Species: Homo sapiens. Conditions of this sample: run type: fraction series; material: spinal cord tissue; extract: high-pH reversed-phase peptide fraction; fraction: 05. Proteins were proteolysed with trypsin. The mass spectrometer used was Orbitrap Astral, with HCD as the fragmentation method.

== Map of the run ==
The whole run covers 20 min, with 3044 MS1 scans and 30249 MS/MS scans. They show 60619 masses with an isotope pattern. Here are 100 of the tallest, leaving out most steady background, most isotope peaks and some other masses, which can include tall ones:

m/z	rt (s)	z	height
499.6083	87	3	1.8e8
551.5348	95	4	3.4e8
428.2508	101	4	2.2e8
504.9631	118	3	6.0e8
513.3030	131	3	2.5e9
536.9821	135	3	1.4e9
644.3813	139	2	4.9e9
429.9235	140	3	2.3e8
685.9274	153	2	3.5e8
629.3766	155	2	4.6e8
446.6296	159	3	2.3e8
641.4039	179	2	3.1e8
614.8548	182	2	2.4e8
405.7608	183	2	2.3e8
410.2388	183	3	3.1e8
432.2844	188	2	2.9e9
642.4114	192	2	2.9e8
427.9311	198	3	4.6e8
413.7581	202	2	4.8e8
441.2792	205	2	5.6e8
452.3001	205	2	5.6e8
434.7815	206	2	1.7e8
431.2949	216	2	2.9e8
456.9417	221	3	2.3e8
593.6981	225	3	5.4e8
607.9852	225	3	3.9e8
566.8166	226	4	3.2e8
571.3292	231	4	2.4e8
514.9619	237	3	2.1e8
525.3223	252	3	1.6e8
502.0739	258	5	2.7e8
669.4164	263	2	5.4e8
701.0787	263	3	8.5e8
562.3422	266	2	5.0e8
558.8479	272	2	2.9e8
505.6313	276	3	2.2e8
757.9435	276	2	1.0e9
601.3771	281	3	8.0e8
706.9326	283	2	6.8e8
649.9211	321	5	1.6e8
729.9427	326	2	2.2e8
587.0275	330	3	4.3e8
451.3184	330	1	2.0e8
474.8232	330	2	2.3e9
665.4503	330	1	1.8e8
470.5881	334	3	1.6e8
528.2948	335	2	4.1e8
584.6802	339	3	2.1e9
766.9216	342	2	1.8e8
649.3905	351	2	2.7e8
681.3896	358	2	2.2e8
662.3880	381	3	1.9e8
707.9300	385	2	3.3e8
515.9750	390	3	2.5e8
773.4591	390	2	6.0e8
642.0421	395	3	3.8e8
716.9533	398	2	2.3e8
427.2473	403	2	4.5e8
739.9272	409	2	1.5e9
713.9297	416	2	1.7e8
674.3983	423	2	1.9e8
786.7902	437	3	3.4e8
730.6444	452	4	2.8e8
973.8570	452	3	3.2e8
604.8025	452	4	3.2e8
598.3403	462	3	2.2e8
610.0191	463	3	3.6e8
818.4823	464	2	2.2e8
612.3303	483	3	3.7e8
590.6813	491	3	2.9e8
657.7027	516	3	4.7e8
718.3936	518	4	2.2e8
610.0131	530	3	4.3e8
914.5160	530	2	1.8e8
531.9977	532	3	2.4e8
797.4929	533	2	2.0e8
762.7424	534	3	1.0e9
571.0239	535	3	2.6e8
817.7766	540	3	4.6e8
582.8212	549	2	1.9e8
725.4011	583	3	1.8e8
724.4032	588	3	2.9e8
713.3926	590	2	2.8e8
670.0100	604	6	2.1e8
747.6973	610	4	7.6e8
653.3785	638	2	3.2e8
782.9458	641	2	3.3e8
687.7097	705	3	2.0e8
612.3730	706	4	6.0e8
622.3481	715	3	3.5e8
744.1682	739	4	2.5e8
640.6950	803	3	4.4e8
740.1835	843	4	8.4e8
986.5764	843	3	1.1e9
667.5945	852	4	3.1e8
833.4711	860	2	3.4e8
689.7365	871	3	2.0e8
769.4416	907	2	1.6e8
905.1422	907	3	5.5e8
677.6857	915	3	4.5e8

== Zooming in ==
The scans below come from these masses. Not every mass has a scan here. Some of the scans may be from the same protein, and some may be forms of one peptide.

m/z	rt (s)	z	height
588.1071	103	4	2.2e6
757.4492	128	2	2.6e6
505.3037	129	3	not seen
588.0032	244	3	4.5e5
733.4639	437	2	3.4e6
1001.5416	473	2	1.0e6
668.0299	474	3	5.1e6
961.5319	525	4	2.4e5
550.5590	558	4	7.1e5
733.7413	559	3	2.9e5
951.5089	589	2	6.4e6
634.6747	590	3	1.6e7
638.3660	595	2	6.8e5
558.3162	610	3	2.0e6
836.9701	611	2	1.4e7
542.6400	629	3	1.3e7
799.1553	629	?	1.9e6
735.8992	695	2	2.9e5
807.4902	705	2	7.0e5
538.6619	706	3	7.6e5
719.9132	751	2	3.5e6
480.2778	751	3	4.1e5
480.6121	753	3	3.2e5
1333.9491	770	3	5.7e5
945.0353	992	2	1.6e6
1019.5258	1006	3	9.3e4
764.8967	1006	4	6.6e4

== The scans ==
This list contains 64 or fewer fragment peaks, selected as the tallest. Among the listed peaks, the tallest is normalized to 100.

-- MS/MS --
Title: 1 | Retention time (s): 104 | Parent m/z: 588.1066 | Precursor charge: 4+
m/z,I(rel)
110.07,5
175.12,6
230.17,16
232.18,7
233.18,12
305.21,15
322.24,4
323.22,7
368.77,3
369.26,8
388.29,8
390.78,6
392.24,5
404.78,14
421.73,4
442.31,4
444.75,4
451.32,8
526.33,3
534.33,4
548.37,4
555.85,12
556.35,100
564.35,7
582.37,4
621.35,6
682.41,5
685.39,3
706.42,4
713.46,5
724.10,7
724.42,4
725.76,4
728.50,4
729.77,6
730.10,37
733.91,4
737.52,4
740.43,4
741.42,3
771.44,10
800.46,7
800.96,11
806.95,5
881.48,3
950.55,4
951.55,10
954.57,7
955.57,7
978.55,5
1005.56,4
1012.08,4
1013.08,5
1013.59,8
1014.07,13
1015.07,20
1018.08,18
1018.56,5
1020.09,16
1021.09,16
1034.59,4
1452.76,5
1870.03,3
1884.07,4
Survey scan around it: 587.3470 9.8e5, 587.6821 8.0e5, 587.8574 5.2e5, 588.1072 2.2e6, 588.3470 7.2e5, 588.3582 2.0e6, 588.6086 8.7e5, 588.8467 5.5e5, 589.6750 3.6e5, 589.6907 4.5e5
Hits:
1. [TMTpro]-K[TMTpro]APTTDEDK[TMTpro]K[TMTpro], very likely, 90%
Source protein: Eukaryotic translation initiation factor 3 subunit C-like protein (EIF3CL, B5ME19) (or a close relative)
Ions assigned:
ion	m/z
y1	451.32
y2^2	442.31
y4^2	564.35
y8^2	771.44
y9^2	806.95
b1	737.52
b1^2	369.26
b2^2	404.78
b8^2	733.91
y4-NH3^2	555.85
cleaved tag	305.21

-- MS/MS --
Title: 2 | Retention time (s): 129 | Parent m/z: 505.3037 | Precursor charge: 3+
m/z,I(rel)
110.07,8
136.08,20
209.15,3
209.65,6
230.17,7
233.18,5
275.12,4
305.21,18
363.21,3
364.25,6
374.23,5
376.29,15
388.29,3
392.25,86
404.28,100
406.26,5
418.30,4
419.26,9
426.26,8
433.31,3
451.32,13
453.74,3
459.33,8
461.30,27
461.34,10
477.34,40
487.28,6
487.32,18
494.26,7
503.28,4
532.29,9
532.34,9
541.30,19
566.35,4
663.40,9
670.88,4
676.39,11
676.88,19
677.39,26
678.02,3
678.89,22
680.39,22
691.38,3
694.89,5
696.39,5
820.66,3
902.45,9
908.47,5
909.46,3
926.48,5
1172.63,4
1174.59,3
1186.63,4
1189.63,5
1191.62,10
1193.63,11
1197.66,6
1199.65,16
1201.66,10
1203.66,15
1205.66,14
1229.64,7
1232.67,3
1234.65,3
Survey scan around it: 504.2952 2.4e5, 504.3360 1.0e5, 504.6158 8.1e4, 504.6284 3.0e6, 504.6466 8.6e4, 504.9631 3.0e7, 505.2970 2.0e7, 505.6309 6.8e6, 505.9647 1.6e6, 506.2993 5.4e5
Hits:
1. [TMTpro]-NIYRPDK[TMTpro], very likely, 90%
Source protein: ADP-ribosyl cyclase/cyclic ADP-ribose hydrolase 1 (CD38, P28907)
Ions assigned:
ion	m/z
y1	451.32
y2	566.35
y3	663.40
b1	419.26
b2	532.34
b4^2	426.26
b6^2	532.29
y1-H2O	433.31
b3-H2O	677.39
immonium Y	136.08
cleaved tag	305.21

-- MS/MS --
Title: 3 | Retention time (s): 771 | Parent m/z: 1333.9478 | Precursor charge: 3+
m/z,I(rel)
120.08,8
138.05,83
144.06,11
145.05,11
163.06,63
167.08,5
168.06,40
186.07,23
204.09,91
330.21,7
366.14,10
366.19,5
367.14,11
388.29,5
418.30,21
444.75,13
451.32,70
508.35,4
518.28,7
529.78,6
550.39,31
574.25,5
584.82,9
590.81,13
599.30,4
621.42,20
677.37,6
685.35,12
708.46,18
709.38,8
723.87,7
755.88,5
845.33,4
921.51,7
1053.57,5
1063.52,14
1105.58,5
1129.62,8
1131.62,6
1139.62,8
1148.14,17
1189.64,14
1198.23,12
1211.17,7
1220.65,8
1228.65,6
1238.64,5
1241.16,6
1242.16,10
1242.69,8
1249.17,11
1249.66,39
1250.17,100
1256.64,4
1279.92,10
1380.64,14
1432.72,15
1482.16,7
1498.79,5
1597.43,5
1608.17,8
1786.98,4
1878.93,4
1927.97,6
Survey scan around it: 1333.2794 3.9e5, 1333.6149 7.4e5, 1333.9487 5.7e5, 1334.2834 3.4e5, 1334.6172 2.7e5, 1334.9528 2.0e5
Hits:
1. [TMTpro]-LWN[Glycan:HexNAc2Hex8]STFLEEYSAVK[TMTpro] via the M+2 peak, very likely, 90%
Source protein: Integrin alpha-7 (ITGA7, Q13683)
Ions assigned:
ion	m/z
y1	451.32
y2	550.39
y3	621.42
y4	708.46
y8	1242.69
b1	418.30
b6	1053.57
HexNAc fragment	138.05
HexNAc fragment	144.06
HexNAc-2H2O	168.06
HexNAc-H2O	186.07
HexNAc	204.09
HexHexNAc	366.14
Y0^2	1148.14
Y1^2	1249.66
immonium F	120.08
Y1^2 isotope	1250.17

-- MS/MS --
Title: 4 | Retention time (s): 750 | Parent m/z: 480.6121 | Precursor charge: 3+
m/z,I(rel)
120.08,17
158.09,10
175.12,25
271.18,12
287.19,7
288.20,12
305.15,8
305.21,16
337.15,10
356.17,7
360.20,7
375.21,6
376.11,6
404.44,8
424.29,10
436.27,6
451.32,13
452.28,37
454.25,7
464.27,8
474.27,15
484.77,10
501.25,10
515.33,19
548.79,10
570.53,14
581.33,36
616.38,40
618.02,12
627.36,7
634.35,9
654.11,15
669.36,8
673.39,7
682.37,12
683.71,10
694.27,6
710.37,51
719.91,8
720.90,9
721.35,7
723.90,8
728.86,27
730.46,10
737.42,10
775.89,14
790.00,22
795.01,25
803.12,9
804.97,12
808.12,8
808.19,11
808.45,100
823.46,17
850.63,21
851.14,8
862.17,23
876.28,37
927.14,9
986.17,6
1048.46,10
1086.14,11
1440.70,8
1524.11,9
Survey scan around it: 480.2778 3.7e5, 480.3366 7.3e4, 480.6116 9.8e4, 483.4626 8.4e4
Hits:
1. [TMTpro]-FEELTNLIR via the M+1 peak, near certain, 99%
Source protein: Eukaryotic translation initiation factor 3 subunit C-like protein (EIF3CL, B5ME19) (or a close relative)
Ions assigned:
ion	m/z
y1	175.12
y2	288.20
y4	515.33
y5	616.38
b1	452.28
b2	581.33
b3	710.37
y1-NH3	158.09
y2-NH3	271.18
a1	424.29
a3	682.37
precursor-H2O^3	474.27
precursor^2	719.91
immonium F	120.08
cleaved tag	305.21

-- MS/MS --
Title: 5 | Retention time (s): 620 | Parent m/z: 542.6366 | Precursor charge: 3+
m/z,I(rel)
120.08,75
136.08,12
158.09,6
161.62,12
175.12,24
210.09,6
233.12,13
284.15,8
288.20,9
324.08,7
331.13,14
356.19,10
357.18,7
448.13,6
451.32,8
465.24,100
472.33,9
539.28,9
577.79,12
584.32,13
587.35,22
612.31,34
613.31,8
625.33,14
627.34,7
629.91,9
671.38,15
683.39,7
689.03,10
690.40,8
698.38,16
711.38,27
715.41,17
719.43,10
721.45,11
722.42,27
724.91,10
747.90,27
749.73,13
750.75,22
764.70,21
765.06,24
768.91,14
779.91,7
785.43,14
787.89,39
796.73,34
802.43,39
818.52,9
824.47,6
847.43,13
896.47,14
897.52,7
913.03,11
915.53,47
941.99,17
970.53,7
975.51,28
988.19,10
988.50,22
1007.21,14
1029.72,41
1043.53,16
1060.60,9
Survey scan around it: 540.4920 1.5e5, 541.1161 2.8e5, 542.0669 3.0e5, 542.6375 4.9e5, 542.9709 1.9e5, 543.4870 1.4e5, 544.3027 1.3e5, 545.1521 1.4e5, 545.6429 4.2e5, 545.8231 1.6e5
Hits:
1. [TMTpro]-C[Carbamidomethyl]FVLSQDLAIR, near certain, 99%
Source protein: Integrin alpha-7 (ITGA7, Q13683)
Ions assigned:
ion	m/z
y1	175.12
y2	288.20
y4	472.33
y5	587.35
y6	715.41
y7	802.43
y8	915.53
b1	465.24
b2	612.31
b3	711.38
b4	824.47
y1-NH3	158.09
y6-NH3	698.38
y8-H2O	897.52
a2	584.32
a3	683.39
int(QDL)	357.18
immonium F	120.08

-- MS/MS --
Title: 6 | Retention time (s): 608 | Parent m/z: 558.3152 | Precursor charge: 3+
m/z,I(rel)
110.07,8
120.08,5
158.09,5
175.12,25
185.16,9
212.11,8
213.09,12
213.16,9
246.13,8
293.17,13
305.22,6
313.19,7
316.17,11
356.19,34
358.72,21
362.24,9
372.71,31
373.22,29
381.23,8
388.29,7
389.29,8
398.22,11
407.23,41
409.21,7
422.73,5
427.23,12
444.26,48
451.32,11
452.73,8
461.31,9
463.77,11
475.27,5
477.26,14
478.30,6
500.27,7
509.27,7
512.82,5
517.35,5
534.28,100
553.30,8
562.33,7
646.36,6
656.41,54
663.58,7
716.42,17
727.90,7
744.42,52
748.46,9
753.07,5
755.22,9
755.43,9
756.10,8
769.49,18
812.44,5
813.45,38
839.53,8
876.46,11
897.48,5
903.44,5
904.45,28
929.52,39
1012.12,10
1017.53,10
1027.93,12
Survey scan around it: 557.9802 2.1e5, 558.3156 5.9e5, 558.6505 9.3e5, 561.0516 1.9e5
Hits:
1. [TMTpro]-GDGPIC[Carbamidomethyl]LVLAPTR, near certain, 99%
Source protein: Probable ATP-dependent RNA helicase DDX5 (DDX5, P17844) (or a close relative)
Ions assigned:
ion	m/z
y1	175.12
y3	373.22
y4	444.26
y6	656.41
y7	769.49
y8	929.52
b1	362.24
b2	477.26
b3	534.28
b5	744.42
b6	904.45
b7	1017.53
y1-NH3	158.09
y3-NH3	356.19
y4-NH3	427.23
a5	716.42
a6	876.46
int(LV-CO)	185.16
int(LV)	213.16

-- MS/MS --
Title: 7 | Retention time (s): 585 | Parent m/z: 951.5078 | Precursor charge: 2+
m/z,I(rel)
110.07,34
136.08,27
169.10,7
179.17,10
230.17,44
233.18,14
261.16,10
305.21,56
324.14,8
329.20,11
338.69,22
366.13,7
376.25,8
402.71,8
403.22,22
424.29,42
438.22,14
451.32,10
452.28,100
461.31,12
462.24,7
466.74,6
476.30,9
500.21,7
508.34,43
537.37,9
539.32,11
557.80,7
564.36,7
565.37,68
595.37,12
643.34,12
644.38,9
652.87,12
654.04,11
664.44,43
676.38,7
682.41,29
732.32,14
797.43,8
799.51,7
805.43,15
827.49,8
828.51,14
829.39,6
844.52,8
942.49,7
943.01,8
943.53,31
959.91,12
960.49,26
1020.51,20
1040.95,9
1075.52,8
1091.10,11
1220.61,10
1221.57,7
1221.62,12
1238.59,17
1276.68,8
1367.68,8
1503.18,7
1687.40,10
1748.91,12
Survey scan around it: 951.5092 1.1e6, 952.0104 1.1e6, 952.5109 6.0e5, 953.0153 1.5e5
Hits:
1. [TMTpro]-FLVYDYDSSGK[TMTpro], near certain, 99%
Source protein: Copine-6 (CPNE6, O95741)
Ions assigned:
ion	m/z
y1	451.32
y2	508.34
y3	595.37
y4	682.41
y5	797.43
y6	960.49
y7	1075.52
y8	1238.59
b1	452.28
b2	565.37
b3	664.44
b4	827.49
b7	1220.61
y8-NH3	1221.57
a1	424.29
a2	537.37
a4	799.51
int(YDS)	366.13
immonium Y	136.08
cleaved tag	305.21
b7 isotope	1221.62

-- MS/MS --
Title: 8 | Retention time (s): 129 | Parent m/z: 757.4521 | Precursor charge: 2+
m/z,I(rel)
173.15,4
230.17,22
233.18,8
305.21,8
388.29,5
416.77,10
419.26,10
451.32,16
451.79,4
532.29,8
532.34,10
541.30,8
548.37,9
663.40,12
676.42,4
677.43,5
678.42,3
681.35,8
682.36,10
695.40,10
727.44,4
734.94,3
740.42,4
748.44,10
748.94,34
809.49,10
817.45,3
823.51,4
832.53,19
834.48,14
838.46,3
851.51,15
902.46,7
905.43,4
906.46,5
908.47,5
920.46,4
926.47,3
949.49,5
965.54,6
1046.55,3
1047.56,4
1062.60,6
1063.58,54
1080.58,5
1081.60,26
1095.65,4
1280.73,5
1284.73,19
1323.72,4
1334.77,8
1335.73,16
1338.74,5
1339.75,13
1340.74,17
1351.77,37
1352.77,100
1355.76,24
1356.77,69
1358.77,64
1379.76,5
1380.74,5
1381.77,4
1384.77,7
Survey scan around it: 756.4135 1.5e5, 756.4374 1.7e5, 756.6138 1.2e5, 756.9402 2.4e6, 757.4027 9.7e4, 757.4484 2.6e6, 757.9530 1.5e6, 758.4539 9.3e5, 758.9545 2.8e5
Same neutral mass as scan 2, in a different charge state and at about the same time. Recurring here: that scan's b1, b2, b6^2, y1 and y3.
Hits:
1. [TMTpro]-NIYRPDK[TMTpro], very likely, 90%
Source protein: ADP-ribosyl cyclase/cyclic ADP-ribose hydrolase 1 (CD38, P28907)
Ions assigned:
ion	m/z
y1	451.32
y3	663.40
y6	1095.65
b1	419.26
b2	532.34
b3	695.40
b4	851.51
b6	1063.58
b6^2	532.29
y5-NH3	965.54
b4-NH3	834.48
b6-NH3	1046.55
a4	823.51
precursor-H2O^2	748.44
precursor-NH3^2	748.94
cleaved tag	305.21
b6-NH3 isotope	1047.56

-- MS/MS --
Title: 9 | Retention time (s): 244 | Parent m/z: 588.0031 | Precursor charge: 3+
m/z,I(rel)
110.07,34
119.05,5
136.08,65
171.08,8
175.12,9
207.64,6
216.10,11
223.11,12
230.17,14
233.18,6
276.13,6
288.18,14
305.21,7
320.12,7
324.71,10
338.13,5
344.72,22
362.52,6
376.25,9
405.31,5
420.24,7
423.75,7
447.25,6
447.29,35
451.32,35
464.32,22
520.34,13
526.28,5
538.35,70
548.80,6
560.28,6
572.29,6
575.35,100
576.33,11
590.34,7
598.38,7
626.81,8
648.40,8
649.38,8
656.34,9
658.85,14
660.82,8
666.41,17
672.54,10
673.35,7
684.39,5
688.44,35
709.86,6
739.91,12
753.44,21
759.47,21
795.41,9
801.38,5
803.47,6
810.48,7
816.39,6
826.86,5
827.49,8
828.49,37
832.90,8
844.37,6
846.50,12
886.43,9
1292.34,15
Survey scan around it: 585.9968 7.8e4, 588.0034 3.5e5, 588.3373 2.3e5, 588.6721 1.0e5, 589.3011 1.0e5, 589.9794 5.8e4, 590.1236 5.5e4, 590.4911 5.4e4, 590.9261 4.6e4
Hits:
1. [TMTpro]-AAQLASYSQSK[TMTpro], near certain, 99%
Source protein: Mitochondrial 2-oxoglutarate/malate carrier protein (SLC25A11, Q02978)
Ions assigned:
ion	m/z
y1	451.32
y2	538.35
y3	666.41
y4	753.44
b1	376.25
b2	447.29
b3	575.35
b4	688.44
b5	759.47
b6	846.50
y2-H2O	520.34
y3-H2O	648.40
y3-NH3	649.38
y3-H2O^2	324.71
b6-H2O	828.49
int(SQ)	216.10
int(SYS-H2O)	320.12
int(SYS)	338.13
immonium Y	136.08
cleaved tag	305.21

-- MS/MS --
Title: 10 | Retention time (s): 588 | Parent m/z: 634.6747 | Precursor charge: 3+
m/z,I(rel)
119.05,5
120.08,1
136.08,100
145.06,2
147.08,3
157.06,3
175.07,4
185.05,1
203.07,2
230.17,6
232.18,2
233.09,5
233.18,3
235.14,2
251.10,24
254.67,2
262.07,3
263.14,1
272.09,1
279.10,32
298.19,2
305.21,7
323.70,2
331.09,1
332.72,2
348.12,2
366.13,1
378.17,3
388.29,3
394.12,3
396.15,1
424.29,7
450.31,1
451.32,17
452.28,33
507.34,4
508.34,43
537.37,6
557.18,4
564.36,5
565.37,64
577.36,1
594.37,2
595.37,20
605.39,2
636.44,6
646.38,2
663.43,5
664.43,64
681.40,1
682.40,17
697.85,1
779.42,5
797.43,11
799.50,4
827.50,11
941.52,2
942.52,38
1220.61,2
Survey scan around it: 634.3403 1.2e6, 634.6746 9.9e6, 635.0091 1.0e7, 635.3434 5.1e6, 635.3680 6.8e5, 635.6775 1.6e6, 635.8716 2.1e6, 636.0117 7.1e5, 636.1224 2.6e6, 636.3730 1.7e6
Same neutral mass as scan 7, at another charge and at about the same time. Recurring here: that scan's b3, b4, b7, y1, y2, y3, y4 and y5.
Hits:
1. [TMTpro]-FLVYDYDSSGK[TMTpro], near certain, 99%
Source protein: Copine-6 (CPNE6, O95741)
Ions assigned:
ion	m/z
y1	451.32
y2	508.34
y2^2	254.67
y3	595.37
y3^2	298.19
y4	682.40
y5	797.43
b1	452.28
b2	565.37
b3	664.43
b4	827.50
b5	942.52
b7	1220.61
y3-H2O	577.36
y5-H2O	779.42
a1	424.29
a2	537.37
a3	636.44
a4	799.50
int(SG)	145.06
int(SS-CO)	147.08
int(SS-H2O)	157.06
int(SS)	175.07
int(DS-H2O)	185.05
int(DS)	203.07
int(VY-CO)	235.14
int(YD-CO)	251.10
int(VY)	263.14
int(YD)	279.10
int(YDS-H2O)	348.12
int(YDS)	366.13
int(VYD)	378.17
int(DYD)	394.12
int(YDYD)	557.18
immonium F	120.08
immonium Y	136.08
cleaved tag	305.21

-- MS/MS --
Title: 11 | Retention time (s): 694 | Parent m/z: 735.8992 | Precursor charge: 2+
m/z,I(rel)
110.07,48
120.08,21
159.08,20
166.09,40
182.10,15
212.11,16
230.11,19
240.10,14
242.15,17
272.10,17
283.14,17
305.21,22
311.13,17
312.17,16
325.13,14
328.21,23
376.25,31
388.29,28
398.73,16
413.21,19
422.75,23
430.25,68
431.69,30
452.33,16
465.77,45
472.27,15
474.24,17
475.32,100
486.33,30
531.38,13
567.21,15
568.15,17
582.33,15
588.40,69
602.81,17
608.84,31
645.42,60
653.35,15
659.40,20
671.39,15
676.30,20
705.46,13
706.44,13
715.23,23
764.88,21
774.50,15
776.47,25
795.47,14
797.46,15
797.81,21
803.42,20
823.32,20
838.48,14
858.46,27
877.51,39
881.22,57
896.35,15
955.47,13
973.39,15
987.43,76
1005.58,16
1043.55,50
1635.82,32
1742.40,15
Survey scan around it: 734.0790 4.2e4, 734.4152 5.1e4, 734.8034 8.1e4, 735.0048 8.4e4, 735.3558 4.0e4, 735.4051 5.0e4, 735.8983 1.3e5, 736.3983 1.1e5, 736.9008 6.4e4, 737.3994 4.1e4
Hits:
1. [TMTpro]-AVIGMTAGATGAF, near certain, 99%
Source protein: Mitochondrial 2-oxoglutarate/malate carrier protein (SLC25A11, Q02978)
Ions assigned:
ion	m/z
y1	166.09
b1	376.25
b2	475.32
b3	588.40
b4	645.42
b5	776.47
b6	877.51
b8	1005.58
int(TAG)	230.11
immonium F	120.08
cleaved tag	305.21

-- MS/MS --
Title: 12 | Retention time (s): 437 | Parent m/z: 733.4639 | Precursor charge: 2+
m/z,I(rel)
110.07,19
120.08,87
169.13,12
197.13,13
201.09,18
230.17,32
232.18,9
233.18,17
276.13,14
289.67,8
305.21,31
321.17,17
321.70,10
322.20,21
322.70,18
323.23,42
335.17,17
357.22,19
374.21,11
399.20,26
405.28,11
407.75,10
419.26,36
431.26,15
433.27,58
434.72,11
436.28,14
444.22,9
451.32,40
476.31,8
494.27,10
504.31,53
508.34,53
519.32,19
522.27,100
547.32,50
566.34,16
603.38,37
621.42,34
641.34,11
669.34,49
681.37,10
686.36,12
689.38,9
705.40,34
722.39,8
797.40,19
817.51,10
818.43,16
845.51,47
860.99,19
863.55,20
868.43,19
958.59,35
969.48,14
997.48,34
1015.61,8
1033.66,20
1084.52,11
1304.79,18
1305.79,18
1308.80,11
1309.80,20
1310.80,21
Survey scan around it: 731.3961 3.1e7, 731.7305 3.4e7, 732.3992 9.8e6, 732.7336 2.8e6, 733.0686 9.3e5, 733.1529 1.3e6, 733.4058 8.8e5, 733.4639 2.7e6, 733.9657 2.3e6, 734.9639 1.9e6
Hits:
1. [TMTpro]-QAVELLGK[TMTpro], near certain, 99%
Source protein: Gamma-soluble NSF attachment protein (NAPG, Q99747)
Ions assigned:
ion	m/z
y1	451.32
y2	508.34
y3	621.42
y5	863.55
y7	1033.66
b1	433.27
b2	504.31
b3	603.38
b5	845.51
b6	958.59
b7	1015.61
a1	405.28
a2	476.31
a5	817.51
cleaved tag	305.21

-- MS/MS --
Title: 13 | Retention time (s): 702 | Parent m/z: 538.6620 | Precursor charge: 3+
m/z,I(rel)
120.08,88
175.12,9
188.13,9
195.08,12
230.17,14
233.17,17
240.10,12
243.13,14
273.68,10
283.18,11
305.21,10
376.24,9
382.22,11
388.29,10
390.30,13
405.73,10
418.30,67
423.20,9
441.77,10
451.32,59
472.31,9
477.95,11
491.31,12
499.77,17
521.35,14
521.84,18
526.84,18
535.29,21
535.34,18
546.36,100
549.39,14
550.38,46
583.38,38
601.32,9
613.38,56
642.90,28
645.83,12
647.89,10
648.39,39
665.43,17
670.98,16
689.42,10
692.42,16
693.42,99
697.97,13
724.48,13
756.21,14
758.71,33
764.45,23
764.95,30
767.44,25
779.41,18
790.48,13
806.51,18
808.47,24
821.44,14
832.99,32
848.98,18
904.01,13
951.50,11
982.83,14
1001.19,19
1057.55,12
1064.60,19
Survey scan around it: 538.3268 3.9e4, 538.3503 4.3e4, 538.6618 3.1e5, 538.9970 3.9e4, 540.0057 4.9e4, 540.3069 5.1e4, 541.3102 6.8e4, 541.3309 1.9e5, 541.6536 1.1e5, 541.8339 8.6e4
Hits:
1. [TMTpro]-LQFLEEVK[TMTpro], near certain, 99%
Source protein: T-complex protein 1 subunit zeta (CCT6A, P40227)
Ions assigned:
ion	m/z
y1	451.32
y2	550.38
y4	808.47
b1	418.30
b2	546.36
b3	693.42
b4	806.51
b6	1064.60
y4-H2O	790.48
a1	390.30
a3	665.43
immonium F	120.08
cleaved tag	305.21

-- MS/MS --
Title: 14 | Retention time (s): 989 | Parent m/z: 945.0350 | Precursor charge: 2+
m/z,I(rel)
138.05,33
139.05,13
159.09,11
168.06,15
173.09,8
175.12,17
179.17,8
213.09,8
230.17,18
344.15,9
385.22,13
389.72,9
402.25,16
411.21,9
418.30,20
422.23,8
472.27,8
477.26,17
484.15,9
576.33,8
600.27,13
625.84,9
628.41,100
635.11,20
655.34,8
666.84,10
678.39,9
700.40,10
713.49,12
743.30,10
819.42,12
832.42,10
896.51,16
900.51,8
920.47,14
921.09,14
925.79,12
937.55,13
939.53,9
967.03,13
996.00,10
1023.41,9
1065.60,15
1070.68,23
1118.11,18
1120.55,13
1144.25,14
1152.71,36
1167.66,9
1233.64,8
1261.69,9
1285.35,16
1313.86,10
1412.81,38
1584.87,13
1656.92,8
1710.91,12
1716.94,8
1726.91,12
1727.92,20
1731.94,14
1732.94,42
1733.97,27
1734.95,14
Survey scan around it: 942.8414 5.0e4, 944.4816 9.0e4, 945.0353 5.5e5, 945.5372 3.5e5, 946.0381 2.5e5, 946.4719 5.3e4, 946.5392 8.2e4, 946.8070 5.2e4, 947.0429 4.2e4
Hits:
1. [TMTpro]-GDVENTILDILGGLR, near certain, 99%
Source protein: GMP reductase 1 (GMPR, P36959)
Ions assigned:
ion	m/z
y1	175.12
y4	402.25
y6	628.41
y13	1412.81
b2	477.26
b3	576.33
b5	819.42
b6	920.47
y4-NH3	385.22
y11-NH3	1167.66

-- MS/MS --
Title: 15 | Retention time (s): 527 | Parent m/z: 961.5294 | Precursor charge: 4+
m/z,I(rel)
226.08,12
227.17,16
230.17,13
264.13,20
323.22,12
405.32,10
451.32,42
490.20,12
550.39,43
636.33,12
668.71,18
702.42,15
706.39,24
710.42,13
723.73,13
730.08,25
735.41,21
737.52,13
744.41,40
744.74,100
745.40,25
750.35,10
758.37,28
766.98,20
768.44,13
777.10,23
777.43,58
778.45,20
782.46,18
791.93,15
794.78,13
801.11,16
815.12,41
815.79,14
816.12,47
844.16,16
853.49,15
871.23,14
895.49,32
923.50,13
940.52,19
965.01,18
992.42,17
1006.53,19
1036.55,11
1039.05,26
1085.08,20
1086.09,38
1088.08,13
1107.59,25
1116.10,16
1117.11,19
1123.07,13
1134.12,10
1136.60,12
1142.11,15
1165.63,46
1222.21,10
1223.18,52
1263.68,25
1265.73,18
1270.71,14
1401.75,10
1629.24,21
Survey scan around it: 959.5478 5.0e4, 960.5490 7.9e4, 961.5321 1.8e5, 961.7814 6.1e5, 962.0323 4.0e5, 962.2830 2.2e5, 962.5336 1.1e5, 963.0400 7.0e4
Hits:
1. [TMTpro]-K[TMTpro]TDFK[TMTpro]PEDENNVLIQYTNAC[Carbamidomethyl]VK[TMTpro], very likely, 90%
Source protein: Exocyst complex component 5 (EXOC5, O00471)
Ions assigned:
ion	m/z
y1	451.32
y2	550.39
y3	710.42
y5	895.49
b1	737.52
b5^2	766.98
b10^3	706.39
b11^2	1116.10
b11^3	744.41
b12^2	1165.63
b12^3	777.43
b13^3	815.12
b11-NH3^2	1107.59

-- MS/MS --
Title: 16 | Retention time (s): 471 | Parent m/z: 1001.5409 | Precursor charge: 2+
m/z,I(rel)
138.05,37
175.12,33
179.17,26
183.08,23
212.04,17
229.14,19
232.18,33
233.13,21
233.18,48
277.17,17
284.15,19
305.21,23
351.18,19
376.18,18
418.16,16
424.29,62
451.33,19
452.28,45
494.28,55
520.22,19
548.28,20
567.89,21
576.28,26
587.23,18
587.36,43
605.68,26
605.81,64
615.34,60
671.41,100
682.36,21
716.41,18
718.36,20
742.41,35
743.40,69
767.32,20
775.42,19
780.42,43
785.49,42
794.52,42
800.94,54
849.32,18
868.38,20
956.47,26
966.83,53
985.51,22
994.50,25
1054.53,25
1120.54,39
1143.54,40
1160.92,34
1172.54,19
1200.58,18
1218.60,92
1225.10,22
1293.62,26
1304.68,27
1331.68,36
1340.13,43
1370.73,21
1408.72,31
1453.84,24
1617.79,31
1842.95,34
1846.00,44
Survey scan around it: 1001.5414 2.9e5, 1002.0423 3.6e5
Hits:
1. [TMTpro]-FYQASTSELYGK[TMTpro], very likely, 90%
Source protein: GDP-mannose 4,6 dehydratase (GMDS, O60547)
Ions assigned:
ion	m/z
y3	671.41
b1	452.28
b2	615.34
b3	743.40
b8	1218.60
b9	1331.68
y10-NH3	1370.73
b6-NH3	985.51
b8-H2O	1200.58
a1	424.29
a2	587.36
cleaved tag	305.21

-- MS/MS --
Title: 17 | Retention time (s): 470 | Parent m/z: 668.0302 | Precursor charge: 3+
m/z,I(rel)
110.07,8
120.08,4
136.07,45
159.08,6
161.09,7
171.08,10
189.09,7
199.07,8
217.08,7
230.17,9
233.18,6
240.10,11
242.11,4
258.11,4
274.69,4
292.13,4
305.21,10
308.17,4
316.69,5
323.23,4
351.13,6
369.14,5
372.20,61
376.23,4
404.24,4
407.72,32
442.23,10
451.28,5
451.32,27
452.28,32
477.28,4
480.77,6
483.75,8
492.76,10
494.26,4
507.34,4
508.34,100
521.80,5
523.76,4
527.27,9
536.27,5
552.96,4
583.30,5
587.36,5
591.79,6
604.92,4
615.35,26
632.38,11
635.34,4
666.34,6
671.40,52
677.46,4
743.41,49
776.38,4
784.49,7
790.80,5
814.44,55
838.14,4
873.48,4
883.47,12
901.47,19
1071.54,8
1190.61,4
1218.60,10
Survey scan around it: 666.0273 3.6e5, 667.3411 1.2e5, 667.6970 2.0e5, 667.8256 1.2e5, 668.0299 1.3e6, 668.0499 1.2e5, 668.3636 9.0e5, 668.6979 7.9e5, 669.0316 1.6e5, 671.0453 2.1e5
Same neutral mass as scan 16, in a different charge state and at about the same time. Shared peaks include scan 16's b1, b2, b3, b8 and y3.
Hits:
1. [TMTpro]-FYQASTSELYGK[TMTpro], near certain, 99%
Source protein: GDP-mannose 4,6 dehydratase (GMDS, O60547)
Ions assigned:
ion	m/z
y1	451.32
y2	508.34
y3	671.40
y4	784.49
b1	452.28
b2	615.35
b3	743.41
b4	814.44
b5	901.47
b8	1218.60
b5-H2O	883.47
b7-H2O	1071.54
a2	587.36
a5	873.48
int(AS)	159.08
int(ST-CO)	161.09
int(ST-H2O)	171.08
int(ST)	189.09
int(SE-H2O)	199.07
int(SE)	217.08
int(YQ)	292.13
immonium F	120.08
immonium Y	136.07
cleaved tag	305.21

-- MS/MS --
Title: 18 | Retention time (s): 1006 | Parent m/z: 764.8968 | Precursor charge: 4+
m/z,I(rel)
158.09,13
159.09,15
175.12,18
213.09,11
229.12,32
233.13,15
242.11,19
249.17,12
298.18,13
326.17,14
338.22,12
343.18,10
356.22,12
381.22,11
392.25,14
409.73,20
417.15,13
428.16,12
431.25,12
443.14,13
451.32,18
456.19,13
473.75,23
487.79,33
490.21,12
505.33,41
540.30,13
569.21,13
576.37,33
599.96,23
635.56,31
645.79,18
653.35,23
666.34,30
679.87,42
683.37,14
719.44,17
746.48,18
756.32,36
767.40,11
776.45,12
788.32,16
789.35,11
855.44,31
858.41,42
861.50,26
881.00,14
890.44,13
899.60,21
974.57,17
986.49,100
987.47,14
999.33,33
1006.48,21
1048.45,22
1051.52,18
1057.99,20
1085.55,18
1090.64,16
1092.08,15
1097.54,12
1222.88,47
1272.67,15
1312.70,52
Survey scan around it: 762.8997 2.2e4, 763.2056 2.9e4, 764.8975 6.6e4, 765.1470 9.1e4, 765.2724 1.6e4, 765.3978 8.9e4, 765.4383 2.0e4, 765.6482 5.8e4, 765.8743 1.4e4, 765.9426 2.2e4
Hits:
1. [TMTpro]-SLAVADLNSDGWPDLIVGAPYFFER, very likely, 90%
Source protein: Integrin alpha-7 (ITGA7, Q13683)
Ions assigned:
ion	m/z
y1	175.12
y6	858.41
y9	1085.55
y14^2	855.44
b1	392.25
b2	505.33
b3	576.37
b5	746.48
b6	861.50
b7	974.57
y1-NH3	158.09
b10-H2O	1272.67
int(PDL)	326.17
int(DGWP)	456.19
immonium W	159.09

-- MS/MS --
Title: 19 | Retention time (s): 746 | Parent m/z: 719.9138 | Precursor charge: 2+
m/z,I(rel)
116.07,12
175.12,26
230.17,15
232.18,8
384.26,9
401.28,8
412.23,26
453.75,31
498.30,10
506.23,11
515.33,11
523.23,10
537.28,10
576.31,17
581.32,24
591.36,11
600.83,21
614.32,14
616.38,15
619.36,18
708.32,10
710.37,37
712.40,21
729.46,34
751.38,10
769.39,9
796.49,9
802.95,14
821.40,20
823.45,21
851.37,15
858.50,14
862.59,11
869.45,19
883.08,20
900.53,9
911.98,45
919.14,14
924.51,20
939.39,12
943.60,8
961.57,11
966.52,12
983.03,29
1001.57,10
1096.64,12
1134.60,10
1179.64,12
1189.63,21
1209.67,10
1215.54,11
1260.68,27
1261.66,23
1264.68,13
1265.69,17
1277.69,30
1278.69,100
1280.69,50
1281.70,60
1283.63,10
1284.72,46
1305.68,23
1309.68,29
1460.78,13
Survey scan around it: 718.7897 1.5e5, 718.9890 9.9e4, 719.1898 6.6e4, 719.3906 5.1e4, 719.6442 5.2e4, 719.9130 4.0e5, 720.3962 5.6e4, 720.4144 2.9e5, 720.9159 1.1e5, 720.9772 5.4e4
Hits:
1. [TMTpro]-FEELTNLIR, near certain, 99%
Source protein: Eukaryotic translation initiation factor 3 subunit C-like protein (EIF3CL, B5ME19) (or a close relative)
Ions assigned:
ion	m/z
y1	175.12
y3	401.28
y4	515.33
y5	616.38
y6	729.46
y7	858.50
b2	581.32
b3	710.37
b4	823.45
b5	924.51
y3-NH3	384.26
y4-NH3	498.30
b7-NH3	1134.60

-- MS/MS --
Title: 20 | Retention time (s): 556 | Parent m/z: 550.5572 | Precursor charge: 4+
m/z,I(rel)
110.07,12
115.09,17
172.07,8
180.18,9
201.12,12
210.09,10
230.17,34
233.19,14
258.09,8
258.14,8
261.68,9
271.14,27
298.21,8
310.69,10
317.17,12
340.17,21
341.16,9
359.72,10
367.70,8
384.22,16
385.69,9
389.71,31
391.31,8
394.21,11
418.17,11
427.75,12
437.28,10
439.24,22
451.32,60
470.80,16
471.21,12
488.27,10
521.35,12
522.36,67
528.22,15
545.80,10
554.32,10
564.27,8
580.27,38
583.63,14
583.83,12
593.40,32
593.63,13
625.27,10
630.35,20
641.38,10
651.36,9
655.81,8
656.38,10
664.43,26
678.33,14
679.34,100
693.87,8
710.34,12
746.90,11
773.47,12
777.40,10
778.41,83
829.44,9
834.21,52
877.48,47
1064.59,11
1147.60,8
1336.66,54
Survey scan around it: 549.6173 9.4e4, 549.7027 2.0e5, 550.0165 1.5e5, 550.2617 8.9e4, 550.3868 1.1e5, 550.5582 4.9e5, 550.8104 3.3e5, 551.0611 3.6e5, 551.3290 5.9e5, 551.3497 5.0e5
Hits:
1. [TMTpro]-C[Carbamidomethyl]DVVVVGGGISGMAAAK[TMTpro], near certain, 99%
Source protein: Amine oxidase [flavin-containing] B (MAOB, P27338)
Ions assigned:
ion	m/z
y1	451.32
y2	522.36
y2^2	261.68
y3	593.40
y4	664.43
y10^2	583.83
b2	580.27
b3	679.34
b4	778.41
b5	877.48
b9	1147.60
int(GGG)	172.07
int(GIS)	258.14
int(VGGG)	271.14
int(VVV)	298.21

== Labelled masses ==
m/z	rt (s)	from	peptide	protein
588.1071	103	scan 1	[TMTpro]-K[TMTpro]APTTDEDK[TMTpro]K[TMTpro]	EIF3CL (or a close relative)
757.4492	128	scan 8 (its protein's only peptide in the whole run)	[TMTpro]-NIYRPDK[TMTpro]	CD38 (rests on one peptide)
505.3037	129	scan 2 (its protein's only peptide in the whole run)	[TMTpro]-NIYRPDK[TMTpro]	CD38 (rests on one peptide)
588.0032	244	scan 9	[TMTpro]-AAQLASYSQSK[TMTpro]	SLC25A11
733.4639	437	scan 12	[TMTpro]-QAVELLGK[TMTpro]	NAPG
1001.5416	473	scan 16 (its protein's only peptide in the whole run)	[TMTpro]-FYQASTSELYGK[TMTpro]	GMDS (rests on one peptide)
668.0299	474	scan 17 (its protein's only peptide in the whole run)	[TMTpro]-FYQASTSELYGK[TMTpro]	GMDS (rests on one peptide)
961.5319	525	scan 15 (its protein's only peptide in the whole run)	[TMTpro]-K[TMTpro]TDFK[TMTpro]PEDENNVLIQYTNAC[Carbamidomethyl]VK[TMTpro]	EXOC5 (rests on one peptide)
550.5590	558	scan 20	[TMTpro]-C[Carbamidomethyl]DVVVVGGGISGMAAAK[TMTpro]	MAOB
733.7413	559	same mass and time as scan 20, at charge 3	[TMTpro]-C[Carbamidomethyl]DVVVVGGGISGMAAAK[TMTpro]	MAOB
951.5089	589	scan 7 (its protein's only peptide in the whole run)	[TMTpro]-FLVYDYDSSGK[TMTpro]	CPNE6 (rests on one peptide)
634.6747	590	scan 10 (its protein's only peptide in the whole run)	[TMTpro]-FLVYDYDSSGK[TMTpro]	CPNE6 (rests on one peptide)
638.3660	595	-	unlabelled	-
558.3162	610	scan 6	[TMTpro]-GDGPIC[Carbamidomethyl]LVLAPTR	DDX5 (or a close relative)
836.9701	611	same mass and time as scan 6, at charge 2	[TMTpro]-GDGPIC[Carbamidomethyl]LVLAPTR	DDX5 (or a close relative)
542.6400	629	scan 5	[TMTpro]-C[Carbamidomethyl]FVLSQDLAIR	ITGA7
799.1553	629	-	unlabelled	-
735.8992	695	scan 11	[TMTpro]-AVIGMTAGATGAF	SLC25A11
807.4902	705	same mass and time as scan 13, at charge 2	[TMTpro]-LQFLEEVK[TMTpro]	CCT6A
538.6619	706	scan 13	[TMTpro]-LQFLEEVK[TMTpro]	CCT6A
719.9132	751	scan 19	[TMTpro]-FEELTNLIR	EIF3CL (or a close relative)
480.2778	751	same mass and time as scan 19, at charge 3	[TMTpro]-FEELTNLIR	EIF3CL (or a close relative)
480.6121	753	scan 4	[TMTpro]-FEELTNLIR via the M+1 peak	EIF3CL (or a close relative)
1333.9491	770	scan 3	[TMTpro]-LWN[Glycan:HexNAc2Hex8]STFLEEYSAVK[TMTpro] via the M+2 peak	ITGA7
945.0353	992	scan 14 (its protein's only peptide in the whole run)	[TMTpro]-GDVENTILDILGGLR	GMPR (rests on one peptide)
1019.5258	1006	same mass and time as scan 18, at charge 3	[TMTpro]-SLAVADLNSDGWPDLIVGAPYFFER	ITGA7
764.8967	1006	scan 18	[TMTpro]-SLAVADLNSDGWPDLIVGAPYFFER	ITGA7

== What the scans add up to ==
- Scans 1, 4 and 19: 2 peptides of Eukaryotic translation initiation factor 3 subunit C-like protein (EIF3CL, B5ME19). These scans cover residues 57-65 and 259-268 of its 914 residues. Each could also come from a close relative.
- Scans 3, 5 and 18: 3 peptides of Integrin alpha-7 (ITGA7, Q13683). These scans cover residues 163-173, 367-391 and 1023-1036 of its 1181 residues.
- Scans 9 and 11: 2 peptides of Mitochondrial 2-oxoglutarate/malate carrier protein (SLC25A11, Q02978). These scans cover residues 123-135 and 196-206 of its 314 residues.